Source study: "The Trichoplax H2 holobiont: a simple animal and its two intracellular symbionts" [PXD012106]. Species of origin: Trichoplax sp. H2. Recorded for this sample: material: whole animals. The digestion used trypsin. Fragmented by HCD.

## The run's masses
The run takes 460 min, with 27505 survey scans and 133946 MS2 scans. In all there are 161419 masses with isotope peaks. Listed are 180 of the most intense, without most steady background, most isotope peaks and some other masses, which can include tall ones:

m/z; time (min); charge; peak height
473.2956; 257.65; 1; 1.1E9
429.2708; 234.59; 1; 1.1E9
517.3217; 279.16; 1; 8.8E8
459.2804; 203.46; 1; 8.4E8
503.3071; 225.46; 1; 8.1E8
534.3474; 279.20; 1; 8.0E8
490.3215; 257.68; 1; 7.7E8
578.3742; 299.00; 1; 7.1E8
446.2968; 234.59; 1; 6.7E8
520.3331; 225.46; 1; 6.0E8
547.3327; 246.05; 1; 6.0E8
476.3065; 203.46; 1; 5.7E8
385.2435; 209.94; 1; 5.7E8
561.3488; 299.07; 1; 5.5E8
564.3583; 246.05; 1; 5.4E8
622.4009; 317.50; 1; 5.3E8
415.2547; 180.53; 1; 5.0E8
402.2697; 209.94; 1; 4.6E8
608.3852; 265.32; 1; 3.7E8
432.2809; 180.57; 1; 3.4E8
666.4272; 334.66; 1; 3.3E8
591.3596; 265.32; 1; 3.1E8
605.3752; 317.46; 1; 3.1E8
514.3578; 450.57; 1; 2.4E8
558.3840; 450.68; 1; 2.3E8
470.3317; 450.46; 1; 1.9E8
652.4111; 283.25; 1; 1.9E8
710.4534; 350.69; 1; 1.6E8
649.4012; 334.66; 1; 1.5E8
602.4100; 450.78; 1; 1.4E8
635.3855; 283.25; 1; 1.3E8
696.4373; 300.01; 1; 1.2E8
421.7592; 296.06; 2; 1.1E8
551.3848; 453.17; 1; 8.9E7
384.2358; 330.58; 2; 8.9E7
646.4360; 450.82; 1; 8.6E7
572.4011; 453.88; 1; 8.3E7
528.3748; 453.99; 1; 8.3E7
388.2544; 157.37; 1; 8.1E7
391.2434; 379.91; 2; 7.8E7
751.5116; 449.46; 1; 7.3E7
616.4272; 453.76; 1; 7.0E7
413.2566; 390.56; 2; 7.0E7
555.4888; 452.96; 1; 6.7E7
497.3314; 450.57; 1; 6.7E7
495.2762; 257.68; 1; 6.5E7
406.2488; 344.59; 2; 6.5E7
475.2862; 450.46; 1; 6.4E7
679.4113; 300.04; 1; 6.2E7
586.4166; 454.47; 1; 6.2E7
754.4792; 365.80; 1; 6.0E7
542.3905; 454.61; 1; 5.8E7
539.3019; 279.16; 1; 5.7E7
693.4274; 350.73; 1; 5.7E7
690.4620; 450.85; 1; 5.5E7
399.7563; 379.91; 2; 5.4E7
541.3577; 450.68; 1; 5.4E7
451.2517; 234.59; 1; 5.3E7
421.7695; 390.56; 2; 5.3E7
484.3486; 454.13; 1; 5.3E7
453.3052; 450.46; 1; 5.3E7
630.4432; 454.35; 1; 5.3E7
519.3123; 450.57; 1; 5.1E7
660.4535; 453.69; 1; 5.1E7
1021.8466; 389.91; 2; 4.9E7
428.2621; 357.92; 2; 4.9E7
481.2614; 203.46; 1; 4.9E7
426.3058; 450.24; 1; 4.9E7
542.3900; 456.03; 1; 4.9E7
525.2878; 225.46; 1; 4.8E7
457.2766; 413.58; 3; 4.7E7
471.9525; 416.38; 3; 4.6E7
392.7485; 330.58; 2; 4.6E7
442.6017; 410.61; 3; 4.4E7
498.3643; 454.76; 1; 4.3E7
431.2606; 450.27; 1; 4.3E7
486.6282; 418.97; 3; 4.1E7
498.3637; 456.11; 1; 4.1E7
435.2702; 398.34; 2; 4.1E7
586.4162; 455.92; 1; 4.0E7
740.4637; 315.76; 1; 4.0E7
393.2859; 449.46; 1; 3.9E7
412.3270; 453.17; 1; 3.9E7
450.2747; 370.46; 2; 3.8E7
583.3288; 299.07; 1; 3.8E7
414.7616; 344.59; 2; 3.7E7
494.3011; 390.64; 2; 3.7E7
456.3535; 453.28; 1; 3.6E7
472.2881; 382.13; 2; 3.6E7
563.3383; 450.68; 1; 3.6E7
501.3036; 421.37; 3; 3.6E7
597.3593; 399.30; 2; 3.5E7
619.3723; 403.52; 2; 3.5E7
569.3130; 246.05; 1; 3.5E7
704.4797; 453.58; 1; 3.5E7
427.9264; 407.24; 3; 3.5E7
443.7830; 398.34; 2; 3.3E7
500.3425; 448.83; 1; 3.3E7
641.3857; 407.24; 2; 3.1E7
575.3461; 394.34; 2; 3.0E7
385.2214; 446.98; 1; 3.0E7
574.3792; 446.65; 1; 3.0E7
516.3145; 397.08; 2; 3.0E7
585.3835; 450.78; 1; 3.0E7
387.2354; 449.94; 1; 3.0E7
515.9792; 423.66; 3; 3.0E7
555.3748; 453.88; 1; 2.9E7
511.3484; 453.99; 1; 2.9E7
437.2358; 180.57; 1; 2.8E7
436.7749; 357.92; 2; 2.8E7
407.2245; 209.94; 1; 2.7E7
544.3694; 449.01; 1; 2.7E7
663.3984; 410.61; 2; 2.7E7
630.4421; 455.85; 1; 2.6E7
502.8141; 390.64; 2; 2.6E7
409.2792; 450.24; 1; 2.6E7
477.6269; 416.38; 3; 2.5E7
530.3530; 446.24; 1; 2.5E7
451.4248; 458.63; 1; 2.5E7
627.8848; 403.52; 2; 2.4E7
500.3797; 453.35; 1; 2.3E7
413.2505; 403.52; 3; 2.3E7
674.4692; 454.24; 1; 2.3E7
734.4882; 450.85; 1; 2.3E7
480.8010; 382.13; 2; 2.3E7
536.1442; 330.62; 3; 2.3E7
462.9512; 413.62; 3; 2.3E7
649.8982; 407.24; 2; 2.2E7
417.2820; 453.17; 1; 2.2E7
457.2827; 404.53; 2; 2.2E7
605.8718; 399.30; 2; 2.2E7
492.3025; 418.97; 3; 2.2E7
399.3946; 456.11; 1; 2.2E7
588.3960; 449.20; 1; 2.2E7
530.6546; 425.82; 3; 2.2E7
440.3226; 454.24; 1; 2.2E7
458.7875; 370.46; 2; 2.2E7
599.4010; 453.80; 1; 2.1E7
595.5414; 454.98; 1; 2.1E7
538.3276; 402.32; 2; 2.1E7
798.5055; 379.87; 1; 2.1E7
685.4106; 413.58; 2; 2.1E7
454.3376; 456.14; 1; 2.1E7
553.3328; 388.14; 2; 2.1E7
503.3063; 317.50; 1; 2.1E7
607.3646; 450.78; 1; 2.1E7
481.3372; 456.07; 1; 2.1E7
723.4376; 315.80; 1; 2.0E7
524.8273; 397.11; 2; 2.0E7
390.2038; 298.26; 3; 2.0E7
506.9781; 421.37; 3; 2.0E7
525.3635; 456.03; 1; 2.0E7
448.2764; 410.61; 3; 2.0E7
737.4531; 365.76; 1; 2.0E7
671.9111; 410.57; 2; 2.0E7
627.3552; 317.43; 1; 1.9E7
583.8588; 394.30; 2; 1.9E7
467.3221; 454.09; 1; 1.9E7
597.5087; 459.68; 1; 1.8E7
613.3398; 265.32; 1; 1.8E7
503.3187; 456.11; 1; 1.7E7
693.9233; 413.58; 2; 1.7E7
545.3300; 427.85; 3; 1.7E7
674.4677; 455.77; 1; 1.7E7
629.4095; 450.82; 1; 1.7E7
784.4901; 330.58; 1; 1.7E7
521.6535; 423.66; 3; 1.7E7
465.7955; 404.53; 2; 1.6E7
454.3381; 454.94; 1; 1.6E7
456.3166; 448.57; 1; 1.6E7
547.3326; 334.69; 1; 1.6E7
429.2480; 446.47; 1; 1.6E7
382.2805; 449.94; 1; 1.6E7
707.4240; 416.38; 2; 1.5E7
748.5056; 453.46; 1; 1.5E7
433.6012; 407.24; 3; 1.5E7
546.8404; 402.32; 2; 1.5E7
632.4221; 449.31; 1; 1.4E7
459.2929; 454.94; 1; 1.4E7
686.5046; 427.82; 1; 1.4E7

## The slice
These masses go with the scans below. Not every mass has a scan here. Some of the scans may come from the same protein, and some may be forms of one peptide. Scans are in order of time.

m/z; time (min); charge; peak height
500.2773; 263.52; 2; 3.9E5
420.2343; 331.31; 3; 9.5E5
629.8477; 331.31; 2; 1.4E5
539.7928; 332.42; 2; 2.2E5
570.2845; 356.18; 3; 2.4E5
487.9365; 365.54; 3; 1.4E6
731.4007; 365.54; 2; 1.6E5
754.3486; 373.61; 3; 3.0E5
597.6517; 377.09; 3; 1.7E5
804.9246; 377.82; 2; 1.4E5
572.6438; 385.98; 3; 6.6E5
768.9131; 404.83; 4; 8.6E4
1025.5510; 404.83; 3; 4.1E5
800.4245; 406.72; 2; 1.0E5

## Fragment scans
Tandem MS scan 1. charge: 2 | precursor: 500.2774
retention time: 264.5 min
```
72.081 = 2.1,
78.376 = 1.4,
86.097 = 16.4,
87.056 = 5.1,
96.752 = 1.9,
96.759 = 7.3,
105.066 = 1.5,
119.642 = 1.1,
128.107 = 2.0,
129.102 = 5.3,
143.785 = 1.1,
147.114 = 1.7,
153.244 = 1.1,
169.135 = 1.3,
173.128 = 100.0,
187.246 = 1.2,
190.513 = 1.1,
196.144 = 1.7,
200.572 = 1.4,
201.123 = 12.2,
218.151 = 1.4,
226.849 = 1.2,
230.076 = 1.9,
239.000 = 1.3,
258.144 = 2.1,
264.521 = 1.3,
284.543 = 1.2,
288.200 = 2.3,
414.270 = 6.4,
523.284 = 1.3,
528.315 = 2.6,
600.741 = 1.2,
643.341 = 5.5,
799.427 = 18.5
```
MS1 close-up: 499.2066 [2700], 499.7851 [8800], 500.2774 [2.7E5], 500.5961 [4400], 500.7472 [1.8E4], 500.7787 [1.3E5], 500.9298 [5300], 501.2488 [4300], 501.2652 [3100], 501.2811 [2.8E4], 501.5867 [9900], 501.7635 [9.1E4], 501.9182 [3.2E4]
Assigned peaks: 147.114 -> y1 | 218.151 -> y2 | 414.270 -> y4 | 528.315 -> y5 | 643.341 -> y6 | 799.427 -> y8 | 201.123 -> b2 | 258.144 -> b3 | 129.102 -> y1-H2O | 173.128 -> a2 | 230.076 -> internal DN | 72.081 -> imm(V) | 86.097 -> imm(L/I) | 87.056 -> imm(N)
Rank 1: SIGVDNPVAK
Confidence: very high, 99%
From: T-complex protein 1 subunit beta (TRIADDRAFT_61824, B3SC24, Trichoplax adhaerens)

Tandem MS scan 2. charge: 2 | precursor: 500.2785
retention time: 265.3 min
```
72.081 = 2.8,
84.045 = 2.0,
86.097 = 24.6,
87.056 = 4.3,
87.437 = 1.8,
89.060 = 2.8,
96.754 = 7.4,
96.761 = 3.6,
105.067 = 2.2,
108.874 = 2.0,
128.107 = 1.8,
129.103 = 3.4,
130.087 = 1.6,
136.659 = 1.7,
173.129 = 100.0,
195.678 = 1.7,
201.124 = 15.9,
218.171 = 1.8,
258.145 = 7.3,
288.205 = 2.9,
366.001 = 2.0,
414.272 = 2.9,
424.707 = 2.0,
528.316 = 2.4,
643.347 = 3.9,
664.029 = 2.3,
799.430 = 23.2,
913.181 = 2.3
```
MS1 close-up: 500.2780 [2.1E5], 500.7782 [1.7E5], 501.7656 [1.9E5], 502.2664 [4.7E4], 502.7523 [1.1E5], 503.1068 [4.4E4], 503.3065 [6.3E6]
The same precursor as scan 1. Shared peaks include that scan's b2, b3, y4, y5, y6 and y8.
Assigned peaks: 414.272 -> y4 | 528.316 -> y5 | 643.347 -> y6 | 799.430 -> y8 | 201.124 -> b2 | 258.145 -> b3 | 129.103 -> y1-H2O | 130.087 -> y1-NH3 | 173.129 -> a2 | 72.081 -> imm(V) | 86.097 -> imm(L/I) | 87.056 -> imm(N)
Rank 1: SIGVDNPVAK
Confidence: very high, 99%
From: T-complex protein 1 subunit beta (TRIADDRAFT_61824, B3SC24, Trichoplax adhaerens)

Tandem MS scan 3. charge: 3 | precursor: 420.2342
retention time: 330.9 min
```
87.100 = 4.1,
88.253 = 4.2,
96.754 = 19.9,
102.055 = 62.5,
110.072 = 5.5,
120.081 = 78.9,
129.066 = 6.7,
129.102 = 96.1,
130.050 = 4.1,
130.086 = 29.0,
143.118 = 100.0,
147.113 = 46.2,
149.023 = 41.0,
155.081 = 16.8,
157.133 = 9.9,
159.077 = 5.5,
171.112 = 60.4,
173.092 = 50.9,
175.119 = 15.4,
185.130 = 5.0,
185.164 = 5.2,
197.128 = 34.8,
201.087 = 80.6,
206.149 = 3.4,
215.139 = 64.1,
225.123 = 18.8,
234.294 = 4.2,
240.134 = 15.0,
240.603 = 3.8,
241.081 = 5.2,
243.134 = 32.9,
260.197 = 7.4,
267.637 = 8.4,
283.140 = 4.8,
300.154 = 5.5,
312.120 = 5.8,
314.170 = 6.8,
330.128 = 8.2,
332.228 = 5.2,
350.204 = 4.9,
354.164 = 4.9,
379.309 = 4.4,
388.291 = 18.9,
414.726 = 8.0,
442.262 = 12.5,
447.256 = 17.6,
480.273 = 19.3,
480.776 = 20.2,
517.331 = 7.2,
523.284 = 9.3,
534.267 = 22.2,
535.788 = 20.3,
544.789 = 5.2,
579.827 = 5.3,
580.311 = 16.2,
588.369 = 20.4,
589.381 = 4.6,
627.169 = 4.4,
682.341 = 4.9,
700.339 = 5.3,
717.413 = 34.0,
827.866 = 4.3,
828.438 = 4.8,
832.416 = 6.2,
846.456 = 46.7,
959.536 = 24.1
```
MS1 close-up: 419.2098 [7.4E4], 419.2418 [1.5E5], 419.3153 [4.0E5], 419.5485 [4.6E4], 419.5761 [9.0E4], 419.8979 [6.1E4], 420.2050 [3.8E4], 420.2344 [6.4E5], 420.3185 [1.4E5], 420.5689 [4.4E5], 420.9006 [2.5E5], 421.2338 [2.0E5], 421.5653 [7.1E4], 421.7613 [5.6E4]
Assigned peaks: 147.113 -> y1 | 260.197 -> y2 | 388.291 -> y3 | 517.331 -> y4 | 588.369 -> y5 | 717.413 -> y6 | 846.456 -> y7 | 959.536 -> y8 | 480.273 -> y8 2+ | 544.789 -> y9 2+ | 580.311 -> y10 2+ | 171.112 -> b2 | 300.154 -> b3 | 129.102 -> y1-H2O | 130.086 -> y1-NH3 | 350.204 -> y6-H2O 2+ | 828.438 -> y7-H2O | 414.726 -> y7-H2O 2+ | 535.788 -> y9-H2O 2+ | 143.118 -> a2 | 312.120 -> internal EEA-H2O | 314.170 -> internal AEL | 330.128 -> internal EEA | 442.262 -> internal AEKI | 102.055 -> imm(E) | 480.776 -> y8 2+ 13C
Rank 1: VAELEEAEKIK
Confidence: very high, 99%
From: T-complex protein 1 subunit beta (TRIADDRAFT_61824, B3SC24, Trichoplax adhaerens)

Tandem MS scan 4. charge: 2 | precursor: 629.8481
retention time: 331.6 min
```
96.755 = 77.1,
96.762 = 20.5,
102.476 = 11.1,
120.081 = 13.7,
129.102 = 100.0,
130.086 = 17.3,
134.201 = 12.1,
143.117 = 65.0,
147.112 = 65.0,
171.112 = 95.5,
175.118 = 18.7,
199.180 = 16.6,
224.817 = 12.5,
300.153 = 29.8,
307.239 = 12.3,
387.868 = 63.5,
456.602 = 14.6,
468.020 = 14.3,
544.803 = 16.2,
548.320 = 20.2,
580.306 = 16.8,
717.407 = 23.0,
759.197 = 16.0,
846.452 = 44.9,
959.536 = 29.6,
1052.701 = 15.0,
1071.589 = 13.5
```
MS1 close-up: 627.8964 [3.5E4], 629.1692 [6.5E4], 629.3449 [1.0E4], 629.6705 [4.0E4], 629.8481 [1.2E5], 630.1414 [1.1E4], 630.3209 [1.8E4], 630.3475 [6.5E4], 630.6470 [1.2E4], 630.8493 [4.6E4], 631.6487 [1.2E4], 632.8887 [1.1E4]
Same neutral mass as scan 3, at another charge. Shared peaks include that scan's b2, b3, y1, y6, y7, y8 and y10 2+.
Assigned peaks: 147.112 -> y1 | 717.407 -> y6 | 846.452 -> y7 | 959.536 -> y8 | 544.803 -> y9 2+ | 580.306 -> y10 2+ | 171.112 -> b2 | 300.153 -> b3 | 129.102 -> y1-H2O | 130.086 -> y1-NH3 | 143.117 -> a2
Rank 1: VAELEEAEKIK
Confidence: very high, 99%
From: T-complex protein 1 subunit beta (TRIADDRAFT_61824, B3SC24, Trichoplax adhaerens)

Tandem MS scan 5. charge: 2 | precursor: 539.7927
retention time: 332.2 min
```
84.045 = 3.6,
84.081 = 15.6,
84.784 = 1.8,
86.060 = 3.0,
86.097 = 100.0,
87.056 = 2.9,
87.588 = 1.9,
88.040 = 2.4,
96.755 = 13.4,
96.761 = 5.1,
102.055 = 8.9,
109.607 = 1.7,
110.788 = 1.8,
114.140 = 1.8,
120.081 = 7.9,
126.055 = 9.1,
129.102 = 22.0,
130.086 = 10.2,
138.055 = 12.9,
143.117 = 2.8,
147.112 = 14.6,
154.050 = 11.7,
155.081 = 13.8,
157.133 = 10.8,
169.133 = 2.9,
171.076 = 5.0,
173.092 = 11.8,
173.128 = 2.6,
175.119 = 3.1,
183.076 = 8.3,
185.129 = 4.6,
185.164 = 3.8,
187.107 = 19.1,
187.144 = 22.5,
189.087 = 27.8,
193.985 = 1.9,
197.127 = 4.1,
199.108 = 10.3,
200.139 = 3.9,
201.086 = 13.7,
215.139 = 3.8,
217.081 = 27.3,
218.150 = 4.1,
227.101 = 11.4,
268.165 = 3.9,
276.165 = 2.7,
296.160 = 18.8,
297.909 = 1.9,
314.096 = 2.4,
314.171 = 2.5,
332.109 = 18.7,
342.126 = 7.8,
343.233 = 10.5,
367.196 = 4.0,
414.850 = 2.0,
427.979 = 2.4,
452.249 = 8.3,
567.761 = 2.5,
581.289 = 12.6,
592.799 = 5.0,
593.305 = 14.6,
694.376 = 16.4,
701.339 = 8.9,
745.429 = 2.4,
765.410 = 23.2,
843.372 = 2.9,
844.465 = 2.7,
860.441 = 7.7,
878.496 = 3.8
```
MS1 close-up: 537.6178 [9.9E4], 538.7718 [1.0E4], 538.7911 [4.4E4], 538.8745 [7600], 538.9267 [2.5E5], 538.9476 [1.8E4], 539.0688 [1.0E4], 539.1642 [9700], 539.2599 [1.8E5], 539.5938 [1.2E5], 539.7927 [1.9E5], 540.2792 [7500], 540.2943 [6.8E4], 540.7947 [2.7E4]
Assigned peaks: 147.112 -> y1 | 218.150 -> y2 | 452.249 -> y4 | 581.289 -> y5 | 694.376 -> y6 | 765.410 -> y7 | 878.496 -> y8 | 201.086 -> b2 | 314.171 -> b3 | 129.102 -> y1-H2O | 130.086 -> y1-NH3 | 200.139 -> y2-H2O | 183.076 -> b2-H2O | 296.160 -> b3-H2O | 367.196 -> b4-H2O | 102.055 -> a1 | 173.092 -> a2 | 157.133 -> internal AI-CO | 185.129 -> internal AI | 189.087 -> internal ES-CO | 217.081 -> internal ES | 84.045 -> imm(E-H2O) | 84.081 -> imm(K-NH3) | 86.097 -> imm(L/I) | 120.081 -> imm(F)
Rank 1: EAIAIESFAK
Confidence: very high, 99%
From: T-complex protein 1 subunit beta (TRIADDRAFT_61824, B3SC24, Trichoplax adhaerens)

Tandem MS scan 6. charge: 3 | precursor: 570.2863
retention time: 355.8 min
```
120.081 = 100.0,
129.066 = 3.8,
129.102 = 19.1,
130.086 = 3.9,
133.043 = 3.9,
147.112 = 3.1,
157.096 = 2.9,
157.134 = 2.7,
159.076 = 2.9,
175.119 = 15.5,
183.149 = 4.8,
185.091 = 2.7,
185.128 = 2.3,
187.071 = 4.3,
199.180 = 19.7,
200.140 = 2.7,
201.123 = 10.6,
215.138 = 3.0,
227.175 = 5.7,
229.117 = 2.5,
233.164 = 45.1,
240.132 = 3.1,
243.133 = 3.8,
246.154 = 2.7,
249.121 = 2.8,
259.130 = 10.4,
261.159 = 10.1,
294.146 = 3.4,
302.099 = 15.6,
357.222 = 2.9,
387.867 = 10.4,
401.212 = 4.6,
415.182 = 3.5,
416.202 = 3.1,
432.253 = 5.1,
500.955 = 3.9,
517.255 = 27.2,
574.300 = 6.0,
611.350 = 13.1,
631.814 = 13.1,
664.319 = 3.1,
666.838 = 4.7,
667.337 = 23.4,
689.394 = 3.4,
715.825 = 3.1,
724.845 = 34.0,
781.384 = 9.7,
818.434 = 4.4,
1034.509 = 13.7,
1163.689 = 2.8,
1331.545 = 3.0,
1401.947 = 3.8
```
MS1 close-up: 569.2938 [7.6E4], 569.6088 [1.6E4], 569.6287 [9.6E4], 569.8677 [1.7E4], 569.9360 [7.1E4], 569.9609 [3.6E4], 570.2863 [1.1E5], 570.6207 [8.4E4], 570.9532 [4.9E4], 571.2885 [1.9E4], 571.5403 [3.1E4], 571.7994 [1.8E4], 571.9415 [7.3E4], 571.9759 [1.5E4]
Assigned peaks: 175.119 -> y1 | 432.253 -> y4 | 689.394 -> y6 | 818.434 -> y7 | 1034.509 -> y9 | 574.300 -> y10 2+ | 631.814 -> y11 2+ | 667.337 -> y12 2+ | 724.845 -> y13 2+ | 781.384 -> y14 2+ | 261.159 -> b2 | 357.222 -> y3-H2O | 401.212 -> y7-NH3 2+ | 233.164 -> a2 | 159.076 -> internal DA-CO | 187.071 -> internal DA | 201.123 -> internal LS | 229.117 -> internal LD | 302.099 -> internal DAD | 415.182 -> internal LDAD | 120.081 -> imm(F)
Rank 1: FLDADLSEEEKGISR
Confidence: very high, 99%
From: GST C-terminal domain-containing protein (TRIADDRAFT_59245, B3S595, Trichoplax adhaerens)

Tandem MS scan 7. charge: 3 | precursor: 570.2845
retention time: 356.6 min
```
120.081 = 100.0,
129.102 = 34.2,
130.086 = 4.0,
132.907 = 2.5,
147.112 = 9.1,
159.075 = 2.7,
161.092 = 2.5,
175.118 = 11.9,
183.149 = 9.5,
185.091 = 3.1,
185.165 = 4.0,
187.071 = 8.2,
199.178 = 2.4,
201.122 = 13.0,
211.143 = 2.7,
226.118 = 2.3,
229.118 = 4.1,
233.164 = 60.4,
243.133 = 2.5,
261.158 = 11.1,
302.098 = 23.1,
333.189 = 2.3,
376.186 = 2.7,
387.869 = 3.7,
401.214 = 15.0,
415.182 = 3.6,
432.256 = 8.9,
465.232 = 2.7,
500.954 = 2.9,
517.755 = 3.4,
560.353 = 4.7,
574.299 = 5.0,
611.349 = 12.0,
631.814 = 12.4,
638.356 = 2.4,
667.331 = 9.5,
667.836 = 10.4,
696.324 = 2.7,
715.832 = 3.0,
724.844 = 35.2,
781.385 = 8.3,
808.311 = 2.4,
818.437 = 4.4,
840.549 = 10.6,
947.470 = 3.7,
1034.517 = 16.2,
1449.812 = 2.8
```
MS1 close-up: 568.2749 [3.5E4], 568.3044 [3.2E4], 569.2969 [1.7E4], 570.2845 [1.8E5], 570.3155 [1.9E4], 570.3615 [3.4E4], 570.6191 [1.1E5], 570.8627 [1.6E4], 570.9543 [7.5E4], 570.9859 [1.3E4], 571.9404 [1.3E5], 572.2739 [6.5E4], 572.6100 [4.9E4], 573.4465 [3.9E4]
The same precursor as scan 6. The peaks in common include that scan's y4, y7, y9, y10 2+, y11 2+, y12 2+, y13 2+ and y14 2+.
Assigned peaks: 175.118 -> y1 | 432.256 -> y4 | 560.353 -> y5 | 818.437 -> y7 | 947.470 -> y8 | 1034.517 -> y9 | 517.755 -> y9 2+ | 574.299 -> y10 2+ | 631.814 -> y11 2+ | 667.331 -> y12 2+ | 724.844 -> y13 2+ | 781.385 -> y14 2+ | 261.158 -> b2 | 376.186 -> b3 | 465.232 -> y8-H2O 2+ | 715.832 -> b13-NH3 2+ | 233.164 -> a2 | 159.075 -> internal DA-CO | 187.071 -> internal DA | 201.122 -> internal LS | 229.118 -> internal LD | 302.098 -> internal DAD | 415.182 -> internal LDAD | 120.081 -> imm(F) | 667.836 -> y12 2+ 13C
Rank 1: FLDADLSEEEKGISR
Confidence: very high, 99%
From: GST C-terminal domain-containing protein (TRIADDRAFT_59245, B3S595, Trichoplax adhaerens)

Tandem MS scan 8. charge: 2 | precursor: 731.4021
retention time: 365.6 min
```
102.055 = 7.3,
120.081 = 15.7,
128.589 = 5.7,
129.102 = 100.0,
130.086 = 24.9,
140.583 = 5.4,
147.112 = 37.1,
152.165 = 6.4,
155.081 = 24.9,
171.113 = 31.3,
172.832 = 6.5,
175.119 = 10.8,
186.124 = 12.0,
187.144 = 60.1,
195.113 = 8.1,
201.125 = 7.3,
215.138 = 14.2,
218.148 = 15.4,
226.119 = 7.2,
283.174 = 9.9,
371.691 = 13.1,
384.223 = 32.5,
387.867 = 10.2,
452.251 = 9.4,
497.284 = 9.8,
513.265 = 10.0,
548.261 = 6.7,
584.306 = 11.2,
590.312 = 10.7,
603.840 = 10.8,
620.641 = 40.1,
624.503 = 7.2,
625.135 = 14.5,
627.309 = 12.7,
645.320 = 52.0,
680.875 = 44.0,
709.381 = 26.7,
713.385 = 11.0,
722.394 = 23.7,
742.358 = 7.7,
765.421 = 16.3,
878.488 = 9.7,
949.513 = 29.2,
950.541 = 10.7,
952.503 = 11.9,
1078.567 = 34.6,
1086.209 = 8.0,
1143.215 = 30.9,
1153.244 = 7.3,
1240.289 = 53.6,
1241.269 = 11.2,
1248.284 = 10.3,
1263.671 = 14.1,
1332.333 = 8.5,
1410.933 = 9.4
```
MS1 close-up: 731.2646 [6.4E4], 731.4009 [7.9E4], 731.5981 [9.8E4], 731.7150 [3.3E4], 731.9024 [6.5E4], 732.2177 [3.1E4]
Compared with scan 5, this peptide measures about 383.22 Da heavier. Shared peaks include that scan's y1, y2, y4, y7 and y8. Moved by the same mass: scan 5's b2 to 584.306 (b6 here).
Assigned peaks: 147.112 -> y1 | 218.148 -> y2 | 452.251 -> y4 | 765.421 -> y7 | 878.488 -> y8 | 1078.567 -> y10 | 603.840 -> y11 2+ | 1263.671 -> y12 | 680.875 -> y13 2+ | 384.223 -> b4 | 513.265 -> b5 | 584.306 -> b6 | 129.102 -> y1-H2O | 130.086 -> y1-NH3 | 201.125 -> y2-NH3 | 171.113 -> a2 | 722.394 -> p-H2O 2+ | 283.174 -> internal PGK | 102.055 -> imm(E) | 120.081 -> imm(F)
Rank 1: TPGKEAIAIESFAK
Confidence: very high, 99%
From: T-complex protein 1 subunit beta (TRIADDRAFT_61824, B3SC24, Trichoplax adhaerens)

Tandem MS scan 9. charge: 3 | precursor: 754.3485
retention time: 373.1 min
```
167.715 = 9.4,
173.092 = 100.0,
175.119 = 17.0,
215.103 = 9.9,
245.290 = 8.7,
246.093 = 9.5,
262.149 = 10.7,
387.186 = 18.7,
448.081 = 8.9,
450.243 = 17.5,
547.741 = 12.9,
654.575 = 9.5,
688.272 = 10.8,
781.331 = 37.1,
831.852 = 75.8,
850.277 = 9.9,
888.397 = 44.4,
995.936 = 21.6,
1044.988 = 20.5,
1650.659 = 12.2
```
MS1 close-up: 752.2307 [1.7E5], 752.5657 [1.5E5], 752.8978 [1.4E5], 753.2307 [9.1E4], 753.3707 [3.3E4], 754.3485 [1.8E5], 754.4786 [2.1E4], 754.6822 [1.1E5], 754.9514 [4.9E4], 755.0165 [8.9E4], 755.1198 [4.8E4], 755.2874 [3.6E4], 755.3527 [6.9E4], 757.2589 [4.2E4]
Assigned peaks: 175.119 -> y1 | 450.243 -> y3 | 688.272 -> y12 2+ | 781.331 -> y14 2+ | 831.852 -> y15 2+ | 888.397 -> y16 2+ | 1044.988 -> y19 2+ | 173.092 -> b2 | 387.186 -> b4 | 215.103 -> internal VD
Rank 1: TAVDVLTSVAEDHGGDEDQFR
Confidence: high, 90%
From: T-complex protein 1 subunit beta (TRIADDRAFT_61824, B3SC24, Trichoplax adhaerens)

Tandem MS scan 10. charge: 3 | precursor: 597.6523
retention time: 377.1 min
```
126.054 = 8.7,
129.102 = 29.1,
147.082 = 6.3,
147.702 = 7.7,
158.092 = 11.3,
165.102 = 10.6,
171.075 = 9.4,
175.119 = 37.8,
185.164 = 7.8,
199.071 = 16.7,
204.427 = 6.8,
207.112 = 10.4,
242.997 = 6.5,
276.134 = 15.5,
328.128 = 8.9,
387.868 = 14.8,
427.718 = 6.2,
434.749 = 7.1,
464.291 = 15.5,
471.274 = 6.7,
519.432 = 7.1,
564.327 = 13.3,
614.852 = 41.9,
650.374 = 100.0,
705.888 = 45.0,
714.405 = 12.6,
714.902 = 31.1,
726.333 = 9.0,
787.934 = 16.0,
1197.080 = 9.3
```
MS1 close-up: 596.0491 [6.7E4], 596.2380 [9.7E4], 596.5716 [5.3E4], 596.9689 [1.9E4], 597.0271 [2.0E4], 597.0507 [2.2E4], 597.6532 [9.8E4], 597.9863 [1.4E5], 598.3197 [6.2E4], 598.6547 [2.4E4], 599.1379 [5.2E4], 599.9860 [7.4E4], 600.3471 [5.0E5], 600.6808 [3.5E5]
Assigned peaks: 175.119 -> y1 | 464.291 -> y7 2+ | 564.327 -> y9 2+ | 614.852 -> y10 2+ | 650.374 -> y11 2+ | 714.405 -> y12 2+ | 787.934 -> y13 2+ | 158.092 -> y1-NH3 | 705.888 -> y12-NH3 2+ | 199.071 -> b2-H2O | 276.134 -> internal FQ
Rank 1: ESFQATAELREQILR
Confidence: very high, 99%
From: small monomeric GTPase (TRIADDRAFT_22031, B3RTD8, Trichoplax adhaerens)

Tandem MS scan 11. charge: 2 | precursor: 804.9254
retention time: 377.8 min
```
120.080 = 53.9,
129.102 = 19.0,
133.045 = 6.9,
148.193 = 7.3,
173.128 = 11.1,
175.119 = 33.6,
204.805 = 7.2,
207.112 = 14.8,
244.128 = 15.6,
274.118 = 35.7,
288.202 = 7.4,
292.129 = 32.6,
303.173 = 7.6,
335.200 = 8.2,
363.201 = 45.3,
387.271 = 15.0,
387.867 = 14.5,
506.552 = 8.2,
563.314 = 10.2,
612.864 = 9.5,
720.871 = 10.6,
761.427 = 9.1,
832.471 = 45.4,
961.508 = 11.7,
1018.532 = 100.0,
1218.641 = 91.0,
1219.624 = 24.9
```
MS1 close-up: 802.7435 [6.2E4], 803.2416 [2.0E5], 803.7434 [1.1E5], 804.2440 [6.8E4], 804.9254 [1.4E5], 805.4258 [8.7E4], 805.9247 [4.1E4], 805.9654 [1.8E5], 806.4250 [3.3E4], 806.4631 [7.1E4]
Assigned peaks: 175.119 -> y1 | 288.202 -> y2 | 387.271 -> y3 | 761.427 -> y6 | 832.471 -> y7 | 961.508 -> y8 | 1018.532 -> y9 | 1218.641 -> y11 | 292.129 -> b3 | 274.118 -> b3-H2O | 207.112 -> a2 | 244.128 -> internal SGV | 120.080 -> imm(F)
Rank 1: FSGVSLGEAC(cam)TIVLR
Confidence: very high, 99%
From: T-complex protein 1 subunit beta (TRIADDRAFT_61824, B3SC24, Trichoplax adhaerens)

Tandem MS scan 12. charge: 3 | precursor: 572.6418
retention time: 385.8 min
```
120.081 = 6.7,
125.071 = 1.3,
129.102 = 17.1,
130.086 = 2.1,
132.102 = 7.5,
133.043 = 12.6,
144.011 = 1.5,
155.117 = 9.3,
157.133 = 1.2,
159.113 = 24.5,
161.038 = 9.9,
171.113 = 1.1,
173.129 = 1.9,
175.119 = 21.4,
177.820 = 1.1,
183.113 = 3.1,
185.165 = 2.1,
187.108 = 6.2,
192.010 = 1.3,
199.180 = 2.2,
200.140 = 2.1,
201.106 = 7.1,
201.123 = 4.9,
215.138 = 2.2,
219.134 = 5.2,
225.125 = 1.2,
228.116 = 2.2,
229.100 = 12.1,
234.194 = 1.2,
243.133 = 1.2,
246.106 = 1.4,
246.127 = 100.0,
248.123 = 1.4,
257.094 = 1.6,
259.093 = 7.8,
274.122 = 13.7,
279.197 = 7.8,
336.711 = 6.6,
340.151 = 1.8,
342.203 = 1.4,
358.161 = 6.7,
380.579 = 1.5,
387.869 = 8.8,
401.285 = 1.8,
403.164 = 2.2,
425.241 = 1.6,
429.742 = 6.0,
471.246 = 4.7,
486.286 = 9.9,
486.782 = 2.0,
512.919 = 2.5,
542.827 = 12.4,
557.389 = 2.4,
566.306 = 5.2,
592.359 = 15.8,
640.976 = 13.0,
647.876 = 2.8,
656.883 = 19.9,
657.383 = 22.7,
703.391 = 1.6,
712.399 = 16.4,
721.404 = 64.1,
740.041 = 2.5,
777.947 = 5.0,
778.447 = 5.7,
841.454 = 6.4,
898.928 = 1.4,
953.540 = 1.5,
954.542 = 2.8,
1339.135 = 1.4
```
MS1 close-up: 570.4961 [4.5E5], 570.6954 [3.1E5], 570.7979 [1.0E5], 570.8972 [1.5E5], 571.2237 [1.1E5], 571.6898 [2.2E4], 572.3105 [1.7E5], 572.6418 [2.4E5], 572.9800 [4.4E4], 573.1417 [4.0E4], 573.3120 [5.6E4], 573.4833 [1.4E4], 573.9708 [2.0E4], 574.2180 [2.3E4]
Assigned peaks: 175.119 -> y1 | 401.285 -> y3 | 557.389 -> y4 | 279.197 -> y4 2+ | 336.711 -> y5 2+ | 429.742 -> y7 2+ | 486.286 -> y8 2+ | 542.827 -> y9 2+ | 592.359 -> y10 2+ | 656.883 -> y11 2+ | 721.404 -> y12 2+ | 777.947 -> y13 2+ | 274.122 -> b2 | 403.164 -> b3 | 841.454 -> y7-NH3 | 954.542 -> y8-NH3 | 647.876 -> y11-H2O 2+ | 712.399 -> y12-H2O 2+ | 133.043 -> a1 | 246.127 -> a2 | 566.306 -> p-H2O 3+ | 171.113 -> internal IG | 215.138 -> internal IE-CO | 225.125 -> internal IE-H2O | 243.133 -> internal IE | 259.093 -> internal EE | 340.151 -> internal EEV-H2O | 342.203 -> internal EVI | 358.161 -> internal EEV | 471.246 -> internal IEEV | 657.383 -> y11 2+ 13C | 778.447 -> y13 2+ 13C
Rank 1: C(cam)IEEVIIGEDRLIR picked at isotope +1
Confidence: very high, 99%
From: T-complex protein 1 subunit beta (TRIADDRAFT_61824, B3SC24, Trichoplax adhaerens)

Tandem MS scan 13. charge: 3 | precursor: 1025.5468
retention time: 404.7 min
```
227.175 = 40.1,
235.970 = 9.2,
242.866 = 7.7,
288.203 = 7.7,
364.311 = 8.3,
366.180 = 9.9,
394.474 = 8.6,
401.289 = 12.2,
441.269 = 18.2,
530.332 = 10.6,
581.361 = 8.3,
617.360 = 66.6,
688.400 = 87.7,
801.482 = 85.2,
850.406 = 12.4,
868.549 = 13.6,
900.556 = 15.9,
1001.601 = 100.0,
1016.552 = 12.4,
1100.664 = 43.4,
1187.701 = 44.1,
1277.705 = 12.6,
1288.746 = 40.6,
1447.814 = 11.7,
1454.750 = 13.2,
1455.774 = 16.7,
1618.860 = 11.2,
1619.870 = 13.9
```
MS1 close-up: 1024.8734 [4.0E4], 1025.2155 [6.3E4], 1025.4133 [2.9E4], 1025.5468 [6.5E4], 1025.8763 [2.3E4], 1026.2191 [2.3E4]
Assigned peaks: 288.203 -> y2 | 401.289 -> y3 | 530.332 -> y4 | 617.360 -> y5 | 688.400 -> y6 | 801.482 -> y7 | 900.556 -> y8 | 1001.601 -> y9 | 1100.664 -> y10 | 1187.701 -> y11 | 1288.746 -> y12 | 1618.860 -> y16 | 227.175 -> b2 | 441.269 -> b4 | 868.549 -> b8 | 1619.870 -> y16 13C
Rank 1: ILVDLSKVQDDEVGDGTTSVTVLASELLR picked at isotope +2
Confidence: high, 85%
Other contenders: ILVDLSKVQ(deam)DDEVGDGTTSVTVLASELLR picked at isotope +1 (very low, 15%)
From: T-complex protein 1 subunit beta (TRIADDRAFT_61824, B3SC24, Trichoplax adhaerens)

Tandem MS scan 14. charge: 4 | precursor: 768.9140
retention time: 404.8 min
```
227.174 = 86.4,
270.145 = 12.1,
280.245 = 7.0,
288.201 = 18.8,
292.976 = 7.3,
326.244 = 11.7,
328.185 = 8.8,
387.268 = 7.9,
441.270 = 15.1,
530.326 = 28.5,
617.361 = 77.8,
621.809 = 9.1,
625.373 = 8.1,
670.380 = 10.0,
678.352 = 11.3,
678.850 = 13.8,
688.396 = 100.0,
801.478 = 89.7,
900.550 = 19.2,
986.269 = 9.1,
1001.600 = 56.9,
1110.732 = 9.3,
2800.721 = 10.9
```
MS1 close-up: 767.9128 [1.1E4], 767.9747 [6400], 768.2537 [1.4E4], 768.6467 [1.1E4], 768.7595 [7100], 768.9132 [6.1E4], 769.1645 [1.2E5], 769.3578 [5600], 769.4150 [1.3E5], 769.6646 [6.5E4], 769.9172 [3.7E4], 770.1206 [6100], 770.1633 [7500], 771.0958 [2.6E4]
Assigned peaks: 288.201 -> y2 | 530.326 -> y4 | 617.361 -> y5 | 688.396 -> y6 | 801.478 -> y7 | 900.550 -> y8 | 1001.600 -> y9 | 227.174 -> b2 | 326.244 -> b3 | 441.270 -> b4 | 678.352 -> b12 2+ | 670.380 -> y6-H2O | 328.185 -> internal LVD | 678.850 -> b12 2+ 13C
Rank 1: ILVDLSKVQDDEVGDGTTSVTVLASELLR
Confidence: high, 90%
From: T-complex protein 1 subunit beta (TRIADDRAFT_61824, B3SC24, Trichoplax adhaerens)

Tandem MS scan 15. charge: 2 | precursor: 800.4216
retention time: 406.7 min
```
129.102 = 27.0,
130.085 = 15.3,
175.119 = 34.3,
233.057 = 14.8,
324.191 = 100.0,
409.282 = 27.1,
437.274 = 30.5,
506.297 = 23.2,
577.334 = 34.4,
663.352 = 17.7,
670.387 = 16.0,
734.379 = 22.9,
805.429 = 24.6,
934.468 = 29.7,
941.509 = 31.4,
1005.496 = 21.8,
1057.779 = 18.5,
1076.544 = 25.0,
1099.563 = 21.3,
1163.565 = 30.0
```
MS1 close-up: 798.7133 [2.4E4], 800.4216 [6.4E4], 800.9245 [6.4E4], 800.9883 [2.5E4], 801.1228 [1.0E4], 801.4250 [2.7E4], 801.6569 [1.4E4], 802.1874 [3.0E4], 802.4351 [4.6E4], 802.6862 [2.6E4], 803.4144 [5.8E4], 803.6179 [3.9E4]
Assigned peaks: 175.119 -> y1 | 663.352 -> y5 | 734.379 -> y6 | 805.429 -> y7 | 934.468 -> y8 | 1005.496 -> y9 | 1076.544 -> y10 | 1163.565 -> y11 | 324.191 -> b3 | 437.274 -> b4 | 670.387 -> y6-CH4SO | 941.509 -> y9-CH4SO | 506.297 -> b5-H2O | 577.334 -> b6-H2O | 409.282 -> a4
Rank 1: (pyro)-QIVISAAEAAEM(ox)VLR
Confidence: very high, 99%
From: T-complex protein 1 subunit beta (TRIADDRAFT_61824, B3SC24, Trichoplax adhaerens)

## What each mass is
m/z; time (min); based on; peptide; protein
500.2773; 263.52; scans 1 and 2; SIGVDNPVAK; T-complex protein 1 subunit beta (B3SC24)
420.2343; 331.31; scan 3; VAELEEAEKIK; T-complex protein 1 subunit beta (B3SC24)
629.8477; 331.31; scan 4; VAELEEAEKIK; T-complex protein 1 subunit beta (B3SC24)
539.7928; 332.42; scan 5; EAIAIESFAK; T-complex protein 1 subunit beta (B3SC24)
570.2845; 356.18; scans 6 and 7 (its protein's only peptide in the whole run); FLDADLSEEEKGISR; GST C-terminal domain-containing protein (B3S595) (rests on one peptide)
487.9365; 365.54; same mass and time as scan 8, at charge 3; TPGKEAIAIESFAK; T-complex protein 1 subunit beta (B3SC24)
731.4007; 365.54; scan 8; TPGKEAIAIESFAK; T-complex protein 1 subunit beta (B3SC24)
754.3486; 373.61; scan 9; TAVDVLTSVAEDHGGDEDQFR; T-complex protein 1 subunit beta (B3SC24)
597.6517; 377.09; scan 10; ESFQATAELREQILR; small monomeric GTPase (B3RTD8)
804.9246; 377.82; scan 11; FSGVSLGEAC(cam)TIVLR; T-complex protein 1 subunit beta (B3SC24)
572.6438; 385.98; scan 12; C(cam)IEEVIIGEDRLIR picked at isotope +1; T-complex protein 1 subunit beta (B3SC24)
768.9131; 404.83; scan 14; ILVDLSKVQDDEVGDGTTSVTVLASELLR; T-complex protein 1 subunit beta (B3SC24)
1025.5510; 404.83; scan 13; ILVDLSKVQDDEVGDGTTSVTVLASELLR picked at isotope +2; T-complex protein 1 subunit beta (B3SC24)
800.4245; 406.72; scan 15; (pyro)-QIVISAAEAAEM(ox)VLR; T-complex protein 1 subunit beta (B3SC24)

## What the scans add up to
- Scans 1, 2, 3, 4, 5, 8, 9, 11, 12, 13, 14 and 15: 9 peptides of T-complex protein 1 subunit beta (TRIADDRAFT_61824, B3SC24, Trichoplax adhaerens). These scans cover residues 88-126, 151-171, 295-305, 379-407, 459-472 and 533-547 of its 593 residues.